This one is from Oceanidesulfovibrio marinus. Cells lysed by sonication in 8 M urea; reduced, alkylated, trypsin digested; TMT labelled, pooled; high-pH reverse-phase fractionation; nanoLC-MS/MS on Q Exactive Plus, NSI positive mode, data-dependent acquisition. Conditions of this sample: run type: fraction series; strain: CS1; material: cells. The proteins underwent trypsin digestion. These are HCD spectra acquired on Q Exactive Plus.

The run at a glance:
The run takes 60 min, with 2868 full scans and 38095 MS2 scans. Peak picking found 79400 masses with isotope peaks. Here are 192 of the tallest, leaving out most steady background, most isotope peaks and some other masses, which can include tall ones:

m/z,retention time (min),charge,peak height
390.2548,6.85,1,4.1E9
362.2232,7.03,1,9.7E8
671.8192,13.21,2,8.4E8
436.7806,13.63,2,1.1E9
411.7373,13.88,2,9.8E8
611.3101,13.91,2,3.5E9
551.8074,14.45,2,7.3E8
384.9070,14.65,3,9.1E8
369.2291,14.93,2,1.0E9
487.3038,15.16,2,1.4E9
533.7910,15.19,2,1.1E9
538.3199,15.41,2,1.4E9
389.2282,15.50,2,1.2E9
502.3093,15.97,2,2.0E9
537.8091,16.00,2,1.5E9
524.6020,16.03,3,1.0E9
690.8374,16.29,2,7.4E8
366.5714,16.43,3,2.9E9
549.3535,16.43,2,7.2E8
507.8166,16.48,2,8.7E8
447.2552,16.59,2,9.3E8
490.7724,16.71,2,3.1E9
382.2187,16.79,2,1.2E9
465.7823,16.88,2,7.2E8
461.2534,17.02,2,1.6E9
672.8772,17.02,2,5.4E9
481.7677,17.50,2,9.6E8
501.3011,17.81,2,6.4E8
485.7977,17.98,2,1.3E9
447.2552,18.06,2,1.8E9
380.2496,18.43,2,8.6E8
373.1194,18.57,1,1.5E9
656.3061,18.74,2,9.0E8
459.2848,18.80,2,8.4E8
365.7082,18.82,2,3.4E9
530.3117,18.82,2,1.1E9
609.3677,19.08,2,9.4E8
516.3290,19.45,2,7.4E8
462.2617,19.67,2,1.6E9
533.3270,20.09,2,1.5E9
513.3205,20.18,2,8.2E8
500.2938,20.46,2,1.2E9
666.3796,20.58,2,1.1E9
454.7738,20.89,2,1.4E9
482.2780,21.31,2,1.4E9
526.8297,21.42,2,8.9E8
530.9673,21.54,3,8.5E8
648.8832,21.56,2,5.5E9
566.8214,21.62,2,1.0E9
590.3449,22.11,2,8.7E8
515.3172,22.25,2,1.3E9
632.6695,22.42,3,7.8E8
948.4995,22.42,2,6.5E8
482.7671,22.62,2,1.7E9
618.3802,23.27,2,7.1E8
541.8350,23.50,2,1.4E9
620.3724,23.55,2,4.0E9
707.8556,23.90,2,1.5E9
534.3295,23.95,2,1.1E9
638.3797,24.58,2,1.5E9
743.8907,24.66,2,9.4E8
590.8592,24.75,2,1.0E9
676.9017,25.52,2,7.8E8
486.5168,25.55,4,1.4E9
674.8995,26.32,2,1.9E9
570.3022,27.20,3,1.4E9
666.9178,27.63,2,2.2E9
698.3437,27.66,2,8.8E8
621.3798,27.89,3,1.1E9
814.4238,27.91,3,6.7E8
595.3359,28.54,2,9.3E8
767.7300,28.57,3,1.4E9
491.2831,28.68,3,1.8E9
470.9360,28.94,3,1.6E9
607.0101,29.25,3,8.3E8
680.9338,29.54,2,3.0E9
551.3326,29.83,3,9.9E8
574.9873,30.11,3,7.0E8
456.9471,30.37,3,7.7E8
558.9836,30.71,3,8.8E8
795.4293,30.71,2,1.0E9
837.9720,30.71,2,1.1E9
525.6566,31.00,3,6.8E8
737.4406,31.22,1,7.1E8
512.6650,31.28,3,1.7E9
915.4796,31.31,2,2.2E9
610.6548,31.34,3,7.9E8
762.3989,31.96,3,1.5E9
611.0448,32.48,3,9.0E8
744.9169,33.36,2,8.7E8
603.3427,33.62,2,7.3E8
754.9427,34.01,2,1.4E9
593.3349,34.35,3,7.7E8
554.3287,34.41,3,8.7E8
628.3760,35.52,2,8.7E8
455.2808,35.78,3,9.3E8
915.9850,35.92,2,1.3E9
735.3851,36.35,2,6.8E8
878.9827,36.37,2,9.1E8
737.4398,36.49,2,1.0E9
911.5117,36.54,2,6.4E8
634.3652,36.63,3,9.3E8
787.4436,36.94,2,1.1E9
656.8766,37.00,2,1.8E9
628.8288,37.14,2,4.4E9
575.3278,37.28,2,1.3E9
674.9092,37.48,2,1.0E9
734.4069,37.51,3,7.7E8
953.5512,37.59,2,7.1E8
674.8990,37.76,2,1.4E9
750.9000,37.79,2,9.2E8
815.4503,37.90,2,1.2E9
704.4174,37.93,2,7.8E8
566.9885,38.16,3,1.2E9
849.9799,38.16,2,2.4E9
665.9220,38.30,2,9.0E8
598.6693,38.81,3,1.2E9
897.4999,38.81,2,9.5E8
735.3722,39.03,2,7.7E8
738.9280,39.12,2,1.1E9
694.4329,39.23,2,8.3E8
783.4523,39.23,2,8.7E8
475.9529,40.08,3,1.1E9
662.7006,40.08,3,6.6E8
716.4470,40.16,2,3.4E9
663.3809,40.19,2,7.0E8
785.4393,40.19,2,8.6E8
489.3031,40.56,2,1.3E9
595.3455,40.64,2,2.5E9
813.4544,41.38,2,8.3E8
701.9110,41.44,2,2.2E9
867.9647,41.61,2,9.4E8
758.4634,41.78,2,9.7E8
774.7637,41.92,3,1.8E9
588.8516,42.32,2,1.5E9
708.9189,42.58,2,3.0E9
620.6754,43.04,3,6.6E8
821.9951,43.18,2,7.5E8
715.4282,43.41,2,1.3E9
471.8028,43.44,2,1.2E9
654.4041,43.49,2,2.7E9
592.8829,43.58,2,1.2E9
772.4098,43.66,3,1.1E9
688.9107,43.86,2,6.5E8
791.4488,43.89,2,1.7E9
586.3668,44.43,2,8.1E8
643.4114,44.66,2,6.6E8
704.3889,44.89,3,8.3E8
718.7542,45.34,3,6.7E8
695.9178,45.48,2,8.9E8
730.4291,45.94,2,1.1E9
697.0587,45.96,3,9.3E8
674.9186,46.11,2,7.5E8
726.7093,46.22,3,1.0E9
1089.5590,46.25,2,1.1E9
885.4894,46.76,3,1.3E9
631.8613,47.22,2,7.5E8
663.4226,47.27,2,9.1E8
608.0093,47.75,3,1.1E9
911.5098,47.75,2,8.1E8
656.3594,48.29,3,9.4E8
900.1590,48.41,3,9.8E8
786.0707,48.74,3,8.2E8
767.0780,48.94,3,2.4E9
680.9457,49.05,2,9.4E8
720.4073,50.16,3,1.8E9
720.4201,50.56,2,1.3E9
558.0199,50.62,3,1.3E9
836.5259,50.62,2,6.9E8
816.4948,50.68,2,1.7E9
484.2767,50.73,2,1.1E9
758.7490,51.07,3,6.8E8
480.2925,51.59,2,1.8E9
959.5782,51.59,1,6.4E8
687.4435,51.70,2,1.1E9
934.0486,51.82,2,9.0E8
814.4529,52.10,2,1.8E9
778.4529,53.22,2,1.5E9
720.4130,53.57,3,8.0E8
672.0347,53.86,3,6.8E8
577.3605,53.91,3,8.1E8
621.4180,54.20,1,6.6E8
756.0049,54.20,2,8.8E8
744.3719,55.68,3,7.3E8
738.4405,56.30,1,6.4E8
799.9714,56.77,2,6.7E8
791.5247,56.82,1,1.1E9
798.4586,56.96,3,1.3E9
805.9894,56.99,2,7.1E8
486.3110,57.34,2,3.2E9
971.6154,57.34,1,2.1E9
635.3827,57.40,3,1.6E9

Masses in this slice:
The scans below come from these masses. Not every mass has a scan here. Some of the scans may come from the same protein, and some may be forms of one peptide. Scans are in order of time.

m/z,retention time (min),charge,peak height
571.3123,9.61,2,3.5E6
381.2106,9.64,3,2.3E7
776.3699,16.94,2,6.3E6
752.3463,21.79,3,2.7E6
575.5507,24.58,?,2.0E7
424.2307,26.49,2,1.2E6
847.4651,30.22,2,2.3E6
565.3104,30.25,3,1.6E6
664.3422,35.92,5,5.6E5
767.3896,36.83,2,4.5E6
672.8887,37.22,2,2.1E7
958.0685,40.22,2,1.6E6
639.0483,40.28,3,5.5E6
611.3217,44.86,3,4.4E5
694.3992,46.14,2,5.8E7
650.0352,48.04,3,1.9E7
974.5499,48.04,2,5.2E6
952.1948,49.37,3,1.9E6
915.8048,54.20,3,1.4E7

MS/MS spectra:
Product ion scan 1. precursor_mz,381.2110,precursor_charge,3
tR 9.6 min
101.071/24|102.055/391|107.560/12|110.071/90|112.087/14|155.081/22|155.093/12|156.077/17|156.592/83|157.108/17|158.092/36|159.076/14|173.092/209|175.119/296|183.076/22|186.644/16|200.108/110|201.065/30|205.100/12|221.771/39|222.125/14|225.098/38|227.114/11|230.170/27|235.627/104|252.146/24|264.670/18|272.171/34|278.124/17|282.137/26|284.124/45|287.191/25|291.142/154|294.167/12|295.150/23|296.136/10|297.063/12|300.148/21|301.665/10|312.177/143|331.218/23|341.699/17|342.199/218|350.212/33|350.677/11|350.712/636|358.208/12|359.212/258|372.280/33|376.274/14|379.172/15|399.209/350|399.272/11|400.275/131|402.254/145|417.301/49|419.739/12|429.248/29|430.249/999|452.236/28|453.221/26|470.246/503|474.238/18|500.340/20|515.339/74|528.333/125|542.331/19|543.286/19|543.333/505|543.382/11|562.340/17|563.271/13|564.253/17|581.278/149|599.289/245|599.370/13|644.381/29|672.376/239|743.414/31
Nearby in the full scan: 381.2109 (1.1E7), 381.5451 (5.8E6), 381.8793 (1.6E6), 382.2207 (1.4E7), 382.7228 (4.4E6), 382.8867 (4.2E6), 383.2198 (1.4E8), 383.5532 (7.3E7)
Peak assignments: 430.25 [b2], 543.33 [b3], 470.25 [y4], 102.06 [imm. E], 399.21 [y3], 175.12 [y1], 359.21 [b1], 599.29 [y5], 672.38 [b4], 291.14 [y5-H2O++], 581.28 [y5-H2O], 402.25 [a2], 312.18 [y2], 200.11 [y3++], 235.63 [y4++], 110.07 [imm. H], 156.59 [y2++], 515.34 [a3], 225.10 [int SH], 158.09 [y1-NH3], 743.41 [b5], 644.38 [a4], 452.24 [y4-H2O], 230.17 [intact tag], 453.22 [y4-NH3], 295.15 [y2-NH3], 331.22 [a1], 300.15 [y5++], 157.11 [y1-H2O], 278.12 [int ASH-H2O], 159.08 [int AS], 112.09 [imm. R-NH3], 294.17 [y2-H2O], 227.11 [y4-NH3++], 296.14 [int ASH]
Proposed peptide: [TMT6plex]-EALEASHR (prob. 99%)

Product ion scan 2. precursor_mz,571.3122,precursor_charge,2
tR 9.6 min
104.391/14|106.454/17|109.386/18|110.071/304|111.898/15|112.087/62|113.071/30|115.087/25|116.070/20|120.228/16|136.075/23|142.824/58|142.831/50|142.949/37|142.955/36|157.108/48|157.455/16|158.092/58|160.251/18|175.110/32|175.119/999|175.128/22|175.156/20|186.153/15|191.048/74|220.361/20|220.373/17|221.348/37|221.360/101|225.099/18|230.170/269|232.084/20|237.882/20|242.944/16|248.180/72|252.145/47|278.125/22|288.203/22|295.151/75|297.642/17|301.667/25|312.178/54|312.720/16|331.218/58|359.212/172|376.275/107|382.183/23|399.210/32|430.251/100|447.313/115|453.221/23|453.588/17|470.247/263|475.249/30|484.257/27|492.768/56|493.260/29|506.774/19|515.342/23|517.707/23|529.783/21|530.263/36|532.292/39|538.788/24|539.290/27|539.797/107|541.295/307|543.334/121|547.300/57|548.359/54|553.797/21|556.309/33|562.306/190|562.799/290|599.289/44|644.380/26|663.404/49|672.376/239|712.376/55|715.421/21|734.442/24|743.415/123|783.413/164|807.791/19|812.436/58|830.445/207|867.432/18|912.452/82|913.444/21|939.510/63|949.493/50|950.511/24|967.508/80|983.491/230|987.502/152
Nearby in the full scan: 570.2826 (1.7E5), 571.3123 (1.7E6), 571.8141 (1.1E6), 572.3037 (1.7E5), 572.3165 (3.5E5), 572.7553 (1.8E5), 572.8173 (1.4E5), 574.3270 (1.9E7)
Same neutral mass as scan 1, at another charge and at about the same time. Recurring here: scan 1's b3, b4, b5, y1, y2, y3, y4 and y5.
Peak assignments: 175.12 [y1], 110.07 [imm. H], 562.80 [prec-NH3++], 230.17 [intact tag], 470.25 [y4], 672.38 [b4], 830.45 [b6], 562.31 [prec-H2O++], 359.21 [b1], 783.41 [y7], 743.42 [b5], 543.33 [b3], 430.25 [b2], 967.51 [b7], 295.15 [y2-NH3], 939.51 [a7], 112.09 [imm. R-NH3], 812.44 [b6-H2O], 331.22 [a1], 158.09 [y1-NH3], 712.38 [y6], 312.18 [y2], 949.49 [b7-H2O], 157.11 [y1-H2O], 599.29 [y5], 399.21 [y3], 475.25 [b7-H2O++], 484.26 [b7++], 644.38 [a4], 515.34 [a3], 382.18 [y3-NH3], 453.22 [y4-NH3], 715.42 [a5], 225.10 [int SH]
Proposed peptide: [TMT6plex]-EALEASHR (prob. 99%)

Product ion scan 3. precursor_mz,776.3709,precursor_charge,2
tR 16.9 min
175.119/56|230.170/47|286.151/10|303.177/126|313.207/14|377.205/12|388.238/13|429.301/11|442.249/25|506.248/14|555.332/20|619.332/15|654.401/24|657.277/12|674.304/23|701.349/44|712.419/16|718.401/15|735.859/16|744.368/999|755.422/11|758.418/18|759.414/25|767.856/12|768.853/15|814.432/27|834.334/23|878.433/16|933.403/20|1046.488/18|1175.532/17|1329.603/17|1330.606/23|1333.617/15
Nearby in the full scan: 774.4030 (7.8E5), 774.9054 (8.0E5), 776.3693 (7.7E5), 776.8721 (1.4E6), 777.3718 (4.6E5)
Peak assignments: 744.37 [prec-CH4SO++], 303.18 [y2], 175.12 [y1], 230.17 [intact tag], 814.43 [b5-CH4SO], 442.25 [b2-CH4SO], 654.40 [b4-CH4SO], 674.30 [y5], 834.33 [y6], 933.40 [y7], 555.33 [b3-CH4SO], 1046.49 [y8], 1175.53 [y9], 878.43 [b5], 718.40 [b4], 619.33 [b3], 506.25 [b2], 377.21 [b1], 767.86 [prec-NH3++], 657.28 [y5-NH3], 286.15 [y2-NH3]
Proposed peptide: [TMT6plex]-M[Oxidation]EIVC[Carbamidomethyl]PNC[Carbamidomethyl]QR (prob. 99%)

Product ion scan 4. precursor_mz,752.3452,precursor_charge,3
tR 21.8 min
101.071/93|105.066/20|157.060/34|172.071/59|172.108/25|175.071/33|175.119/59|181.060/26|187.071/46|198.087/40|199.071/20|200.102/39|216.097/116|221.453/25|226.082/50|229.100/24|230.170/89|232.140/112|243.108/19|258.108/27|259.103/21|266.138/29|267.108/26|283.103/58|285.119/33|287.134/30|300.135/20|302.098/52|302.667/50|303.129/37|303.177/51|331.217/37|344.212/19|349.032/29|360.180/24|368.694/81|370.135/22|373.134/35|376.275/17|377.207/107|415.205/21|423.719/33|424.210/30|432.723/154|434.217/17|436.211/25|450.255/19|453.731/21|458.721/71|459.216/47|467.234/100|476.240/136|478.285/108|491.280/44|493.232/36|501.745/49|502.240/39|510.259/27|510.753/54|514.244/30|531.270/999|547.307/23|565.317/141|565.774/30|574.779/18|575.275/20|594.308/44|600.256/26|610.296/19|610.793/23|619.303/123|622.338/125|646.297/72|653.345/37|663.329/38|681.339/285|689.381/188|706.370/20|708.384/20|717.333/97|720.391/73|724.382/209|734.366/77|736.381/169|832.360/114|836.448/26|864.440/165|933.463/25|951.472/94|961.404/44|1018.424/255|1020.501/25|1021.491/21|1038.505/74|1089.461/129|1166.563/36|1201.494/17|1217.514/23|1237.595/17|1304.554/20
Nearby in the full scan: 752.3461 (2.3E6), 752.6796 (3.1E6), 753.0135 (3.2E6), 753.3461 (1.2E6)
Peak assignments: 531.27 [y5], 1018.42 [y10], 736.38 [b5], 864.44 [b6], 565.32 [b3], 1089.46 [y11], 622.34 [b4], 216.10 [int QS], 832.36 [y8], 232.14 [y2], 478.29 [b2], 717.33 [y7], 951.47 [b7], 101.07 [imm. Q], 230.17 [intact tag], 1038.51 [b8], 646.30 [y6], 175.12 [y1], 172.07 [int GN], 302.10 [int GED], 303.18 [y3], 187.07 [int GE], 961.40 [y9], 198.09 [int QS-H2O], 200.10 [int QA], 331.22 [b1], 303.13 [int QSS], 1166.56 [b9], 373.13 [int AGED], 157.06 [int SS-H2O], 175.07 [int SS], 285.12 [int QSS-H2O], 287.13 [int SQA], 514.24 [y5-NH3], 266.14 [y5++], 258.11 [int AGE], 600.26 [y12-H2O++], 836.45 [a6], 172.11 [int QA-CO], 1020.50 [b8-H2O], 933.46 [b7-H2O], 229.10 [int PM], 1217.51 [y12], 547.31 [b3-H2O], 259.10 [int SGN], 708.38 [a5], 300.14 [int PMA], 1304.55 [y13], 243.11 [int NQ], 1237.60 [b10], 434.22 [y4]
Proposed peptide: [TMT6plex]-TFSGNQSSQAGEDADPMAGR (prob. 99%)

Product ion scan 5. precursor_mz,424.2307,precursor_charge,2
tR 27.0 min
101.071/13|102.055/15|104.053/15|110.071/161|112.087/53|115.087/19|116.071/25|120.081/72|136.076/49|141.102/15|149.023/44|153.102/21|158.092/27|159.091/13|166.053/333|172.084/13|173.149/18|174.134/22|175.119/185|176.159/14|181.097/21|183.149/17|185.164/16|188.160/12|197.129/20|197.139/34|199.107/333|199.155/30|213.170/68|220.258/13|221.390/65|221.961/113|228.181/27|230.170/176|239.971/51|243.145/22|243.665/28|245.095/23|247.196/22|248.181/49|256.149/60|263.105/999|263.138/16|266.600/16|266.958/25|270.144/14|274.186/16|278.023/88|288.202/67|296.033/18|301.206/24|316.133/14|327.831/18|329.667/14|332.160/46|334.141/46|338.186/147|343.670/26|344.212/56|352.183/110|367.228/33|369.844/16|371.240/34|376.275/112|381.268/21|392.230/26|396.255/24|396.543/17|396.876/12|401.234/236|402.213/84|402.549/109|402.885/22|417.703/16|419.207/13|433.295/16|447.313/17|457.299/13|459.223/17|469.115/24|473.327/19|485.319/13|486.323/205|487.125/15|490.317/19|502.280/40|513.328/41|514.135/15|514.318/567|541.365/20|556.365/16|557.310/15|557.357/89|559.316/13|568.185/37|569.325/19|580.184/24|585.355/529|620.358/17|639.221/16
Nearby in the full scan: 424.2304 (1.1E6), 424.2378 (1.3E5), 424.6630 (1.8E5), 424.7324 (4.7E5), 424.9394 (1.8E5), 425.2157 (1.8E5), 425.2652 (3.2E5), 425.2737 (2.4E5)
Peak assignments: no assignments
Proposed peptide: no peptide assigned

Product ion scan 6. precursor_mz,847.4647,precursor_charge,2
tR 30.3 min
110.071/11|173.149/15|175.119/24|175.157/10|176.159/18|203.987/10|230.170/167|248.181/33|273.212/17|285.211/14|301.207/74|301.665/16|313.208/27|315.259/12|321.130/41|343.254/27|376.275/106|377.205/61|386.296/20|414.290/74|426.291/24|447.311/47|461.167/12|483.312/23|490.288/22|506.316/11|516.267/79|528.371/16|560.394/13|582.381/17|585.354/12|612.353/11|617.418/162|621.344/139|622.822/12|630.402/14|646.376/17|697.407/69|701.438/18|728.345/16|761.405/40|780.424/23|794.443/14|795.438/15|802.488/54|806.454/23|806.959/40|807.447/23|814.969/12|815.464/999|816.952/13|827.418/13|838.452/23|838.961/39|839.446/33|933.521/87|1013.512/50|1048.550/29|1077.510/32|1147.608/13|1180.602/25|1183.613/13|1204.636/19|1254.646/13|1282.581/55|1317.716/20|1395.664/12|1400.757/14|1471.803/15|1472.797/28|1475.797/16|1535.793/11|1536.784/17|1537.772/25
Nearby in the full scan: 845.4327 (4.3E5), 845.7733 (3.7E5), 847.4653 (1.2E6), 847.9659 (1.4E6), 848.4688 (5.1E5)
Peak assignments: 815.46 [prec-CH4SO++], 230.17 [intact tag], 617.42 [y4], 376.28 [y1], 933.52 [y7], 516.27 [y8-NH3++], 697.41 [b5-CH4SO], 377.21 [b1], 1013.51 [b8-CH4SO], 447.31 [y2], 761.41 [b5], 838.96 [prec-H2O++ isotope], 1077.51 [b8], 1048.55 [y8], 426.29 [b2-CH4SO], 838.45 [prec-H2O++], 483.31 [b3-CH4SO], 490.29 [b2], 1317.72 [y11], 1204.64 [y10], 582.38 [b4-CH4SO], 646.38 [b4], 1254.65 [b11-CH4SO], 1147.61 [y9], 1183.61 [b10-CH4SO], 560.39 [y3]
Proposed peptide: [TMT6plex]-M[Oxidation]LGVDSNDGLAK[TMT6plex] (prob. 99%)

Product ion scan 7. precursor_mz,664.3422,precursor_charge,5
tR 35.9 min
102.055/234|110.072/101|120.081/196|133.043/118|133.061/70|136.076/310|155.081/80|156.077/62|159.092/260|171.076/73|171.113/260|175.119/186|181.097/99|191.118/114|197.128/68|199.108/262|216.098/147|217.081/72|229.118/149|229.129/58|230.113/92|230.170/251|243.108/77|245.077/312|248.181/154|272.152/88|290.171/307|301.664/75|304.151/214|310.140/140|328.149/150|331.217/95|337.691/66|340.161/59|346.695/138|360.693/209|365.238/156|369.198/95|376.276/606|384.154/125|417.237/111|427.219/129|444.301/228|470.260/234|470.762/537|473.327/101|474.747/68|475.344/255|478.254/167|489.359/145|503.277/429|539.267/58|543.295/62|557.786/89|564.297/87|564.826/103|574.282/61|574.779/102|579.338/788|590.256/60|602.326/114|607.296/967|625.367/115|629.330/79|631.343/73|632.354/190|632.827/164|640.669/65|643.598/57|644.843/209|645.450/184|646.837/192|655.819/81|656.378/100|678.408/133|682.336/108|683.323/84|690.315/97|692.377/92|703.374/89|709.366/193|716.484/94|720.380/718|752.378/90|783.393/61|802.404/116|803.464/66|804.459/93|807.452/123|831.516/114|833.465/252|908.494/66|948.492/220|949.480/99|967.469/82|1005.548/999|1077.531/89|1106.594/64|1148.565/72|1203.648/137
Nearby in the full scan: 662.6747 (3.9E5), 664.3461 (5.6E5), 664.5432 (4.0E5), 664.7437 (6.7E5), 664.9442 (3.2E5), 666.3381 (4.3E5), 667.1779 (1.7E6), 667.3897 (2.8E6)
Peak assignments: no assignments
Proposed peptide: no confident match

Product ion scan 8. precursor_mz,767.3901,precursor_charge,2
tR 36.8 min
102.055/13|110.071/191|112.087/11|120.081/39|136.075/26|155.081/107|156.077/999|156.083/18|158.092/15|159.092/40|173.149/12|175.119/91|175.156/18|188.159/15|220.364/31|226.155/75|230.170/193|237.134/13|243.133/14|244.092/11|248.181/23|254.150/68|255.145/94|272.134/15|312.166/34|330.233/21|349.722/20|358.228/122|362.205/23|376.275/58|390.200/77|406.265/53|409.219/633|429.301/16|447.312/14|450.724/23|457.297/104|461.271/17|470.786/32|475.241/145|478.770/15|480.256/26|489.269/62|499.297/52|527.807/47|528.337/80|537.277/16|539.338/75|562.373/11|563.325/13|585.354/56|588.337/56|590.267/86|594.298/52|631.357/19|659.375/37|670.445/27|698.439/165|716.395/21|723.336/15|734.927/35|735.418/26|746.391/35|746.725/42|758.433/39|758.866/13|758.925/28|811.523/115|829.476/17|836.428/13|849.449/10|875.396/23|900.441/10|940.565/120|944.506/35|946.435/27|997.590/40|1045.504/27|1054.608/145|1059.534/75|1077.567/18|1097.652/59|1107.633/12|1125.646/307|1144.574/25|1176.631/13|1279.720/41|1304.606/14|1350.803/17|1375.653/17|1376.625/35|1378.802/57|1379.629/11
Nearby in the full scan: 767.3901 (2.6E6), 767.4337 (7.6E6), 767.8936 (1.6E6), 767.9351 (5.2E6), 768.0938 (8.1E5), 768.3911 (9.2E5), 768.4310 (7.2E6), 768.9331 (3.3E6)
Peak assignments: 230.17 [intact tag], 475.24 [y3], 175.12 [y1], 590.27 [y4], 390.20 [b1], 1059.53 [b8], 489.27 [b2], 588.34 [b3], 159.09 [imm. W], 659.38 [b4], 944.51 [b7], 1045.50 [y9], 946.44 [y8], 1144.57 [y10], 362.21 [a1], 875.40 [y7], 716.40 [b5], 461.27 [a2], 829.48 [b6], 158.09 [y1-NH3], 272.13 [y2-NH3], 112.09 [imm. R-NH3]
Proposed peptide: [TMT6plex]-C[Carbamidomethyl]VVAGLDDWNR (prob. 99%)

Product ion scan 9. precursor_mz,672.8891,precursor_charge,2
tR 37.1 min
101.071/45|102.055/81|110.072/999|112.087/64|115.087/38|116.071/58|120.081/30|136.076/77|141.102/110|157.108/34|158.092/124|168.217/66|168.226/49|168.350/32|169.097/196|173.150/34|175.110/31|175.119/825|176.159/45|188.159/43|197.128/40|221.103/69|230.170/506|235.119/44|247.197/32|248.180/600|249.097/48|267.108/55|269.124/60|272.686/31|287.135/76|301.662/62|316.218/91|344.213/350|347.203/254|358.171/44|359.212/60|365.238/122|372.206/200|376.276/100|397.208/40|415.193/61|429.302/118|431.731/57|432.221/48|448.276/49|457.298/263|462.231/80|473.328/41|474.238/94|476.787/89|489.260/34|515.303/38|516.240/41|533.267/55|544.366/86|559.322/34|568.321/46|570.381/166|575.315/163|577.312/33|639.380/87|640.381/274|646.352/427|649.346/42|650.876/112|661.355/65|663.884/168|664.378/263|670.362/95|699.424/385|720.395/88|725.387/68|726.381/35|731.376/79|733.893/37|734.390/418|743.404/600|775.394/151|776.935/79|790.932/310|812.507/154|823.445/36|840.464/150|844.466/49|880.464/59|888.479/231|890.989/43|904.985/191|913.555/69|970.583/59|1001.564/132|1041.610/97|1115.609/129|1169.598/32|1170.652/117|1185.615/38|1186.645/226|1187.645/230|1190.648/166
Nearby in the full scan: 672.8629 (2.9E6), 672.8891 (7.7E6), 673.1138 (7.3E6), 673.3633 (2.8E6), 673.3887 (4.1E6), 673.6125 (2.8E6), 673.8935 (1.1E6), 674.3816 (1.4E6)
Peak assignments: 175.12 [y1], 230.17 [intact tag], 646.35 [y6], 699.42 [b4], 344.21 [b1], 457.30 [b2], 664.38 [prec-NH3++], 888.48 [y8], 663.88 [prec-H2O++], 570.38 [b3], 812.51 [b5], 775.39 [y7], 1001.56 [y9], 158.09 [y1-NH3], 429.30 [a2], 1170.65 [b9], 1041.61 [b8], 316.22 [a1], 102.06 [imm. E], 287.14 [y2-NH3], 913.56 [b6], 112.09 [imm. R-NH3], 415.19 [y4-NH3], 970.58 [b7], 533.27 [y5], 432.22 [y4], 358.17 [y3-NH3], 516.24 [y5-NH3], 157.11 [y1-H2O]
Proposed peptide: [TMT6plex]-NILEITGAER (prob. 99%)

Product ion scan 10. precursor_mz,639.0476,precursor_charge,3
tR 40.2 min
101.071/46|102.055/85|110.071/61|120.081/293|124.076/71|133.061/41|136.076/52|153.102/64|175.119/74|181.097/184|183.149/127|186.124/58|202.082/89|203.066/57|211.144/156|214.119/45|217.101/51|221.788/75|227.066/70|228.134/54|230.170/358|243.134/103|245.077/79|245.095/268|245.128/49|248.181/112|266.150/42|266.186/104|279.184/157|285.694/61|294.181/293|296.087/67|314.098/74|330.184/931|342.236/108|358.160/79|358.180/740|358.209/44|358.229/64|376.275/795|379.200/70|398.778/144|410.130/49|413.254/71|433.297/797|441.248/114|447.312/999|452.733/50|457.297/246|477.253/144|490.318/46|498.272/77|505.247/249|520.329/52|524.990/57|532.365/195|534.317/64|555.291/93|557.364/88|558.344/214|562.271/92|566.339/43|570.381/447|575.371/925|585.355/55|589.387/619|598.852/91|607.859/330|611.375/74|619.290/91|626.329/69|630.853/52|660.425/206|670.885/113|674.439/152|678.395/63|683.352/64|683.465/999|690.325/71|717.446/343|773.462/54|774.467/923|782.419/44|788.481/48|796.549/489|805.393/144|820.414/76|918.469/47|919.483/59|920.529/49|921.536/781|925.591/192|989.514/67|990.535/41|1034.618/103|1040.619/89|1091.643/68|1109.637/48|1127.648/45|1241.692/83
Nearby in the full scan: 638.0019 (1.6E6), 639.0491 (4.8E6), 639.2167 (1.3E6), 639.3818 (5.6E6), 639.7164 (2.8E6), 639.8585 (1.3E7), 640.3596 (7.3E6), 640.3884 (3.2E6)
Peak assignments: 447.31 [y2], 683.47 [b4], 575.37 [y3], 376.28 [y1], 796.55 [b5], 570.38 [b3], 230.17 [intact tag], 457.30 [b2], 558.34 [y3-NH3], 925.59 [b6], 674.44 [y4], 1040.62 [b7], 557.36 [y3-H2O], 102.06 [imm. E], 1241.69 [b9], 358.16 [int IED], 358.23 [b1], 788.48 [y5], 1109.64 [b8-H2O], 101.07 [imm. Q], 1127.65 [b8], 990.54 [y7]
Proposed peptide: [TMT6plex]-QVLLIEDSNVQAK[TMT6plex] (prob. 99%)

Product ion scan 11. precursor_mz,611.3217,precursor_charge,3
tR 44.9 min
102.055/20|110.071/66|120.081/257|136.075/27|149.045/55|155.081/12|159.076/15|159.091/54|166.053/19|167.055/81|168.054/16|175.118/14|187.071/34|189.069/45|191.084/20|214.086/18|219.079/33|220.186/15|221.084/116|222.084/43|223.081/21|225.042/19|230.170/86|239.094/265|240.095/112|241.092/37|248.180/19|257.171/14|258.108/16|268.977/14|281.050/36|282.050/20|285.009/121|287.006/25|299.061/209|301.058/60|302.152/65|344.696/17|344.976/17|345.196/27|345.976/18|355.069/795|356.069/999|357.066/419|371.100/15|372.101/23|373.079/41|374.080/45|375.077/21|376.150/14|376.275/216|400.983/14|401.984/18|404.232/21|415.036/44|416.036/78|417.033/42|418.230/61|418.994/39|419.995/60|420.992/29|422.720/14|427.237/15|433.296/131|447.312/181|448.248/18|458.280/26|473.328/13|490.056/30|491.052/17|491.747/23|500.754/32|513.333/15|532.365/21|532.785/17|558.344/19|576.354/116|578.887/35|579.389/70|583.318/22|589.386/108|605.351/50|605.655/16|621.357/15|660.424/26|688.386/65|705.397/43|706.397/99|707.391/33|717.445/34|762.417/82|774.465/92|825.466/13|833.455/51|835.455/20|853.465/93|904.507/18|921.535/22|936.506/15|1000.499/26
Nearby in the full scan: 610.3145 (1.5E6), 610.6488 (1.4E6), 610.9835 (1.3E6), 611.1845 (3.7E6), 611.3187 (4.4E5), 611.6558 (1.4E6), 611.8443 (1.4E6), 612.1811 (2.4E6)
Peak assignments: no assignments
Proposed peptide: unknown

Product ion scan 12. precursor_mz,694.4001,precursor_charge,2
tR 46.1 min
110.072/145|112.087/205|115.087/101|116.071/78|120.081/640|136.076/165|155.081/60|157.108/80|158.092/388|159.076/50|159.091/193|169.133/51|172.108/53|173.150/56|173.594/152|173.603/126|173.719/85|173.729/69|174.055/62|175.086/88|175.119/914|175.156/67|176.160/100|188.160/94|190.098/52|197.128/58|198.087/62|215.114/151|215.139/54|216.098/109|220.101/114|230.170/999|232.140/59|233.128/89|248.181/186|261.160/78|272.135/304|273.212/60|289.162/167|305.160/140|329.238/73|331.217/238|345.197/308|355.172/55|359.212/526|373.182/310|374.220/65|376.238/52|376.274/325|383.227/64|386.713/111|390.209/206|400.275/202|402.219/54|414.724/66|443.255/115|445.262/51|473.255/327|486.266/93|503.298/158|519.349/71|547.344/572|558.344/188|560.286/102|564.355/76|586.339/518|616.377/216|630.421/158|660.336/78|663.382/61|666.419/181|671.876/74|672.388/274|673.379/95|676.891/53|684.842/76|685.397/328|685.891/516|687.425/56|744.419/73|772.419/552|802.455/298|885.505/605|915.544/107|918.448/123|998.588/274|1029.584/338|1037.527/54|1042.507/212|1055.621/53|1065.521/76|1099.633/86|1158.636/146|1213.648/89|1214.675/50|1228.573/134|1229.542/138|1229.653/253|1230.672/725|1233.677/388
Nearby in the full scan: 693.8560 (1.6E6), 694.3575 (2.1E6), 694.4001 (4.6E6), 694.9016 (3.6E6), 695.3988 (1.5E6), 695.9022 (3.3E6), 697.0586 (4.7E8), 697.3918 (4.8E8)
Peak assignments: 230.17 [intact tag], 175.12 [y1], 885.51 [b5], 772.42 [b4], 359.21 [b1], 586.34 [b3], 685.89 [prec-NH3++], 158.09 [y1-NH3], 1029.58 [y9], 685.40 [prec-H2O++], 473.26 [b2], 373.18 [y4-NH3], 272.14 [y3-NH3], 802.46 [y7], 998.59 [b6], 331.22 [a1], 616.38 [y6], 390.21 [y4], 112.09 [imm. R-NH3], 159.09 [imm. W], 558.34 [a3], 289.16 [y3], 503.30 [y5], 215.11 [y2-NH3], 216.10 [int TGG], 915.54 [y8], 486.27 [y5-NH3], 1099.63 [b7], 157.11 [y1-H2O], 744.42 [a4], 198.09 [int TGG-H2O], 232.14 [y2], 197.13 [int LT-H2O], 215.14 [int LT], 445.26 [a2], 159.08 [int TG]
Proposed peptide: [TMT6plex]-ENLWLLTGGR (prob. 99%)

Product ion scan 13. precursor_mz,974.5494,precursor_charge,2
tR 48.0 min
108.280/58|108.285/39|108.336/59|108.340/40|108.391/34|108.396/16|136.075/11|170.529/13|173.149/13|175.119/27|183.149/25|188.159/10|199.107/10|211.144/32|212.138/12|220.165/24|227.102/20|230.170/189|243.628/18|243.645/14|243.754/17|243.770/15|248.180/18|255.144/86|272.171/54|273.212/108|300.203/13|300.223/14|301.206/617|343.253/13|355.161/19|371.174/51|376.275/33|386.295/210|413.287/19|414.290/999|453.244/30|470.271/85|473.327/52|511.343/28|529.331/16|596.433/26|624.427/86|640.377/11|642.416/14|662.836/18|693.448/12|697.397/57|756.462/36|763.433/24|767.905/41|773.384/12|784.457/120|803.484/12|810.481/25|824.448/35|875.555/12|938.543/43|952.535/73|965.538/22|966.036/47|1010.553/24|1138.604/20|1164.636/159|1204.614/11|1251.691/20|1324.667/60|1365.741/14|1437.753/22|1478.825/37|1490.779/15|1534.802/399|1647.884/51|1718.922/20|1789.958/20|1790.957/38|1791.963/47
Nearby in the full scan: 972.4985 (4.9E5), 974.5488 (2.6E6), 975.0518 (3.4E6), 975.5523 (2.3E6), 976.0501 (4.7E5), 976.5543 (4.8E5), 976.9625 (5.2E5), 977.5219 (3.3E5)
Peak assignments: 414.29 [b2], 301.21 [b1], 1534.80 [y14], 386.30 [a2], 230.17 [intact tag], 1164.64 [y11], 784.46 [b5], 273.21 [a1], 624.43 [b4], 255.14 [y2-NH3], 470.27 [y4], 1324.67 [y12], 697.40 [y7], 272.17 [y2], 371.17 [int PLC[Carbamidomethyl]], 1647.88 [y15], 966.04 [prec-NH3++], 938.54 [y9], 767.91 [y14++], 1478.83 [b12], 756.46 [a5], 824.45 [y15++], 211.14 [int LP], 453.24 [y4-NH3], 511.34 [b3], 175.12 [y1], 596.43 [a4], 810.48 [y8], 183.15 [int LP-CO], 1010.55 [b7], 1437.75 [y13], 965.54 [prec-H2O++], 1138.60 [b8], 227.10 [int PE], 1251.69 [b9], 355.16 [int PEQ], 662.84 [y12++], 1365.74 [b11], 640.38 [y6], 199.11 [int PT]
Proposed peptide: [TMT6plex]-ALPLC[Carbamidomethyl]PEQIGGLPTPR (prob. 99%)

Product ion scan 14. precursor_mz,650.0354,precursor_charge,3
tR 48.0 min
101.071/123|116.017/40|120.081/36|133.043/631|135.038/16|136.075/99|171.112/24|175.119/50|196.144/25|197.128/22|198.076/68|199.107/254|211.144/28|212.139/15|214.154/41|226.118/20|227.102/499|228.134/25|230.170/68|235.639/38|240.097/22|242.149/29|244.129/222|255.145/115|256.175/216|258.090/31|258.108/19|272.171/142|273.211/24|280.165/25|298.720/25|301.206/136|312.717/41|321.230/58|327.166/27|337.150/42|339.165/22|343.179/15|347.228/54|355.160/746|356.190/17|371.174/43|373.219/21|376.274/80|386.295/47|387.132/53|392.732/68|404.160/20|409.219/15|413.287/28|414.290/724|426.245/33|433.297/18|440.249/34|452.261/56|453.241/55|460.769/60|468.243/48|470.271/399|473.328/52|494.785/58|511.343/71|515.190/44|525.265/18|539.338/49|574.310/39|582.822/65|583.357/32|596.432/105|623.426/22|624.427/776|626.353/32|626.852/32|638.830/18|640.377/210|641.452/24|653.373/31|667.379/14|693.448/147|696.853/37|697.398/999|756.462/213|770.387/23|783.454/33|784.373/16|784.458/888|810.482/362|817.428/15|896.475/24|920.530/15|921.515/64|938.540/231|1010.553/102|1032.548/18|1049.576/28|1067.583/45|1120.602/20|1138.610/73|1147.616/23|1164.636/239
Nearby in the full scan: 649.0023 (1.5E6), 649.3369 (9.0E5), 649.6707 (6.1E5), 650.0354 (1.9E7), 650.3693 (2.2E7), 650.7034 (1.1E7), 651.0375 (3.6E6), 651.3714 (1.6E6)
Same neutral mass as scan 13, in a different charge state and at about the same time. The peaks in common include that scan's y1, y2, y4, y6, y7, y8, y9 and y11.
Peak assignments: 697.40 [y7], 784.46 [b5], 624.43 [b4], 355.16 [int PEQ], 414.29 [b2], 133.04 [imm. C(cam)], 227.10 [int PE], 470.27 [y4], 810.48 [y8], 199.11 [int PT], 1164.64 [y11], 938.54 [y9], 756.46 [a5], 640.38 [y6], 272.17 [y2], 301.21 [b1], 101.07 [imm. Q], 255.15 [y2-NH3], 596.43 [a4], 1010.55 [b7], 1138.61 [b8], 511.34 [b3], 230.17 [intact tag], 582.82 [y11++], 921.52 [y9-NH3], 460.77 [y9-H2O++], 452.26 [y4-H2O], 453.24 [y4-NH3], 387.13 [int C[Carbamidomethyl]PE], 175.12 [y1], 468.24 [int PEQI], 386.30 [a2], 1067.58 [y10], 515.19 [int C[Carbamidomethyl]PEQ], 371.17 [int PLC[Carbamidomethyl]], 337.15 [int PEQ-H2O], 214.15 [int QI-CO], 574.31 [y11-NH3++], 235.64 [y4++], 583.36 [y5], 258.09 [int C[Carbamidomethyl]P], 242.15 [int QI], 1049.58 [y10-H2O], 211.14 [int LP], 228.13 [int IGG], 171.11 [int IG], 273.21 [a1], 1147.62 [y11-NH3], 240.10 [int EQ-H2O], 373.22 [y3], 1120.60 [b8-H2O], 258.11 [int EQ], 525.27 [int PEQIG], 356.19 [y3-NH3], 920.53 [y9-H2O]
Proposed peptide: [TMT6plex]-ALPLC[Carbamidomethyl]PEQIGGLPTPR (prob. 99%)

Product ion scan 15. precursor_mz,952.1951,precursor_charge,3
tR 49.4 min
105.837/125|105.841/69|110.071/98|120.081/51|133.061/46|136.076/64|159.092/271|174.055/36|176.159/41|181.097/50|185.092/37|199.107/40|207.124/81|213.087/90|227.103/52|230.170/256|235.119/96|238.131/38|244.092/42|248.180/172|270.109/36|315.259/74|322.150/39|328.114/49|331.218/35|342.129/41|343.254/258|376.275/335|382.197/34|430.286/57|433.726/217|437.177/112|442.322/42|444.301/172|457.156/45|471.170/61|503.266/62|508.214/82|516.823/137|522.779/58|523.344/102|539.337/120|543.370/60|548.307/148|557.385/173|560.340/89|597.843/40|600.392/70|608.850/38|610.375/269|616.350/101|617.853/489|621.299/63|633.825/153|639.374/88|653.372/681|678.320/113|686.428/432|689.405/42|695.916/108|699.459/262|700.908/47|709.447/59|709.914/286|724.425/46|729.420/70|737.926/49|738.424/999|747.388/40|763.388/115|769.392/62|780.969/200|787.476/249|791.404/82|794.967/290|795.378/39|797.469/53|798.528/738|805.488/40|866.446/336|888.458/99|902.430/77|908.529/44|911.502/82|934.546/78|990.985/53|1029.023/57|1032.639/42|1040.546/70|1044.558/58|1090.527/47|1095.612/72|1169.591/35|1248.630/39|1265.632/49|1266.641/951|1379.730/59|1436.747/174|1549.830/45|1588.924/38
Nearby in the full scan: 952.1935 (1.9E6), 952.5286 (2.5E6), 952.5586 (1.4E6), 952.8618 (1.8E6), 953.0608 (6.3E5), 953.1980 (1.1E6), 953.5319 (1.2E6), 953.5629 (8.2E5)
Peak assignments: 738.42 [b13++], 1266.64 [y9], 798.53 [b6], 653.37 [b11++], 617.85 [b10++], 376.28 [y1], 794.97 [b14++], 709.91 [b12++], 610.38 [y3], 699.46 [b5], 230.17 [intact tag], 1436.75 [y11], 633.83 [y9++], 516.82 [b8++], 437.18 [int PHSD], 523.34 [y2], 110.07 [imm. H], 235.12 [int PH], 560.34 [b9++], 508.21 [int PHSDA], 911.50 [y6], 207.12 [int PH-CO], 729.42 [b13-H2O++], 1040.55 [y7], 600.39 [b4], 621.30 [int PHSDAL], 471.17 [int PEED], 543.37 [b3], 709.45 [y4], 1379.73 [y10], 430.29 [b2], 1029.02 [y17++], 227.10 [int PE], 120.08 [imm. F], 700.91 [b12-H2O++], 1549.83 [y12], 1032.64 [b8], 199.11 [int PE-CO], 1248.63 [y9-H2O], 322.15 [int PHS], 608.85 [b10-H2O++], 1588.92 [b14], 331.22 [b1], 1169.59 [y8]
Proposed peptide: [TMT6plex]-TVLGVVPHSDALGLPEEDSVSFK[TMT6plex] (prob. 99%)

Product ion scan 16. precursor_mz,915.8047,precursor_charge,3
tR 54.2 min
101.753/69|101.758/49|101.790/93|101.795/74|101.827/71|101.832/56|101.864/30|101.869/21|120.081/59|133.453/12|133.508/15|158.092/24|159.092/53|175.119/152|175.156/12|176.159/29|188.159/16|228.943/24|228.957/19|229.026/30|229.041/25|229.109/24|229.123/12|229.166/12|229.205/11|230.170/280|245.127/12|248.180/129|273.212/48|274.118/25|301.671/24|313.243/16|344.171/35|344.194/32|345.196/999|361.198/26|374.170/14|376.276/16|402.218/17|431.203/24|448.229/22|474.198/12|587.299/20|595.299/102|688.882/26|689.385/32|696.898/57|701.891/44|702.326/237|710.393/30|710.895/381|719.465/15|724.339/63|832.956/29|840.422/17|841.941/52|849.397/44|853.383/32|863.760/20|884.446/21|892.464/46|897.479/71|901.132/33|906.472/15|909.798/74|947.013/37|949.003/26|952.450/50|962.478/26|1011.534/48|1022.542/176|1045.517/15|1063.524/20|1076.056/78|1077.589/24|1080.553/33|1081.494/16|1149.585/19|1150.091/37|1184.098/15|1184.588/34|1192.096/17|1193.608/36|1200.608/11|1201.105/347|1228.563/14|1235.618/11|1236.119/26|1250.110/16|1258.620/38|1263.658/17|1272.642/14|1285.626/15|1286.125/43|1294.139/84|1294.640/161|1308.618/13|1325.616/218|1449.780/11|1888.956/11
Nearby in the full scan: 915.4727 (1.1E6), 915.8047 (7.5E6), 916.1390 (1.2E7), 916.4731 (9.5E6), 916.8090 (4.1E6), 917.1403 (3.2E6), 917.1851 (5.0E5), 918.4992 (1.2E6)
Peak assignments: 345.20 [b1], 710.90 [b9++], 1201.11 [y18++], 230.17 [intact tag], 702.33 [b5], 1325.62 [y10], 1022.54 [y14++], 175.12 [y1], 595.30 [y4], 1076.06 [b15++], 909.80 [prec-H2O+++], 897.48 [b12++], 724.34 [y5], 120.08 [imm. F], 159.09 [imm. W], 841.94 [y11++], 952.45 [y7], 1011.53 [b14++], 892.46 [y12++], 701.89 [b9-H2O++], 849.40 [b6], 1150.09 [b16++ isotope], 947.01 [b13++], 344.17 [y2-NH3], 1184.59 [b17-NH3++], 853.38 [y6], 832.96 [b11++], 361.20 [y2], 962.48 [b7], 949.00 [y13++], 274.12 [int SW], 158.09 [y1-NH3], 431.20 [y3-NH3], 448.23 [y3], 1063.52 [b8], 587.30 [b4], 1149.59 [b16++], 402.22 [b2], 1192.10 [y18-H2O++], 1081.49 [y8], 719.47 [int FLTK[TMT6plex]], 1045.52 [b8-H2O], 1184.10 [b17-H2O++], 1228.56 [y9], 374.17 [int PFE], 245.13 [int PF]
Proposed peptide: [TMT6plex]-N[Deamidated]GANDFLTK[TMT6plex]PFEVEEFSWR (prob. 99%)

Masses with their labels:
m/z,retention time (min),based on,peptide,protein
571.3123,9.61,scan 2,[TMT6plex]-EALEASHR,Response regulator (A0A6P1ZK73)
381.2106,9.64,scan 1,[TMT6plex]-EALEASHR,Response regulator (A0A6P1ZK73)
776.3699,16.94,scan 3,[TMT6plex]-M[Oxidation]EIVC[Carbamidomethyl]PNC[Carbamidomethyl]QR,Chromosome partitioning protein ParA (A0A6P1ZHI6)
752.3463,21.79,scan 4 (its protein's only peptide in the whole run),[TMT6plex]-TFSGNQSSQAGEDADPMAGR,NfeD family protein (A0ABX6NDZ2) (rests on one peptide)
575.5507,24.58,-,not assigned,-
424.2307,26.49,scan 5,not assigned,-
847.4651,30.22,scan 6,[TMT6plex]-M[Oxidation]LGVDSNDGLAK[TMT6plex],Chromosome partitioning protein ParA (A0A6P1ZHI6)
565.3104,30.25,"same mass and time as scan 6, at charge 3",[TMT6plex]-M[Oxidation]LGVDSNDGLAK[TMT6plex],Chromosome partitioning protein ParA (A0A6P1ZHI6)
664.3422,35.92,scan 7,not assigned,-
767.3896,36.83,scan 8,[TMT6plex]-C[Carbamidomethyl]VVAGLDDWNR,Glycosyltransferase family 4 protein (A0ABX6NKX4)
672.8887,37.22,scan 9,[TMT6plex]-NILEITGAER,Glycosyltransferase family 4 protein (A0ABX6NKX4)
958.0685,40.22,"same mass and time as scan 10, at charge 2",[TMT6plex]-QVLLIEDSNVQAK[TMT6plex],Response regulator (A0A6P1ZK73)
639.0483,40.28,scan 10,[TMT6plex]-QVLLIEDSNVQAK[TMT6plex],Response regulator (A0A6P1ZK73)
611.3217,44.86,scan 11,not assigned,-
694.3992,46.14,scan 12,[TMT6plex]-ENLWLLTGGR,Chromosome partitioning protein ParA (A0A6P1ZHI6)
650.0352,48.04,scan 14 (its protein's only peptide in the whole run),[TMT6plex]-ALPLC[Carbamidomethyl]PEQIGGLPTPR,DUF523 domain-containing protein (A0ABX6NLW7) (rests on one peptide)
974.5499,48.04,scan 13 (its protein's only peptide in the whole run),[TMT6plex]-ALPLC[Carbamidomethyl]PEQIGGLPTPR,DUF523 domain-containing protein (A0ABX6NLW7) (rests on one peptide)
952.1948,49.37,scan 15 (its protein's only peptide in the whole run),[TMT6plex]-TVLGVVPHSDALGLPEEDSVSFK[TMT6plex],cobQ (rests on one peptide)
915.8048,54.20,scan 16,[TMT6plex]-N[Deamidated]GANDFLTK[TMT6plex]PFEVEEFSWR,Response regulator (A0A6P1ZK73)

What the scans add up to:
- Scans 1, 2, 10 and 16: 3 peptides of Response regulator (DQK91_04805, A0A6P1ZK73). These scans cover residues 7-19, 44-51 and 223-241 of its 263 residues.
- Scans 3, 6 and 12: 3 peptides of Chromosome partitioning protein ParA (DQK91_09210, A0A6P1ZHI6). These scans cover residues 1-10, 86-97 and 114-123 of its 288 residues.
- Scans 8 and 9: 2 peptides of Glycosyltransferase family 4 protein (E8L03_15710, A0ABX6NKX4). These scans cover residues 239-249 and 251-260 of its 318 residues.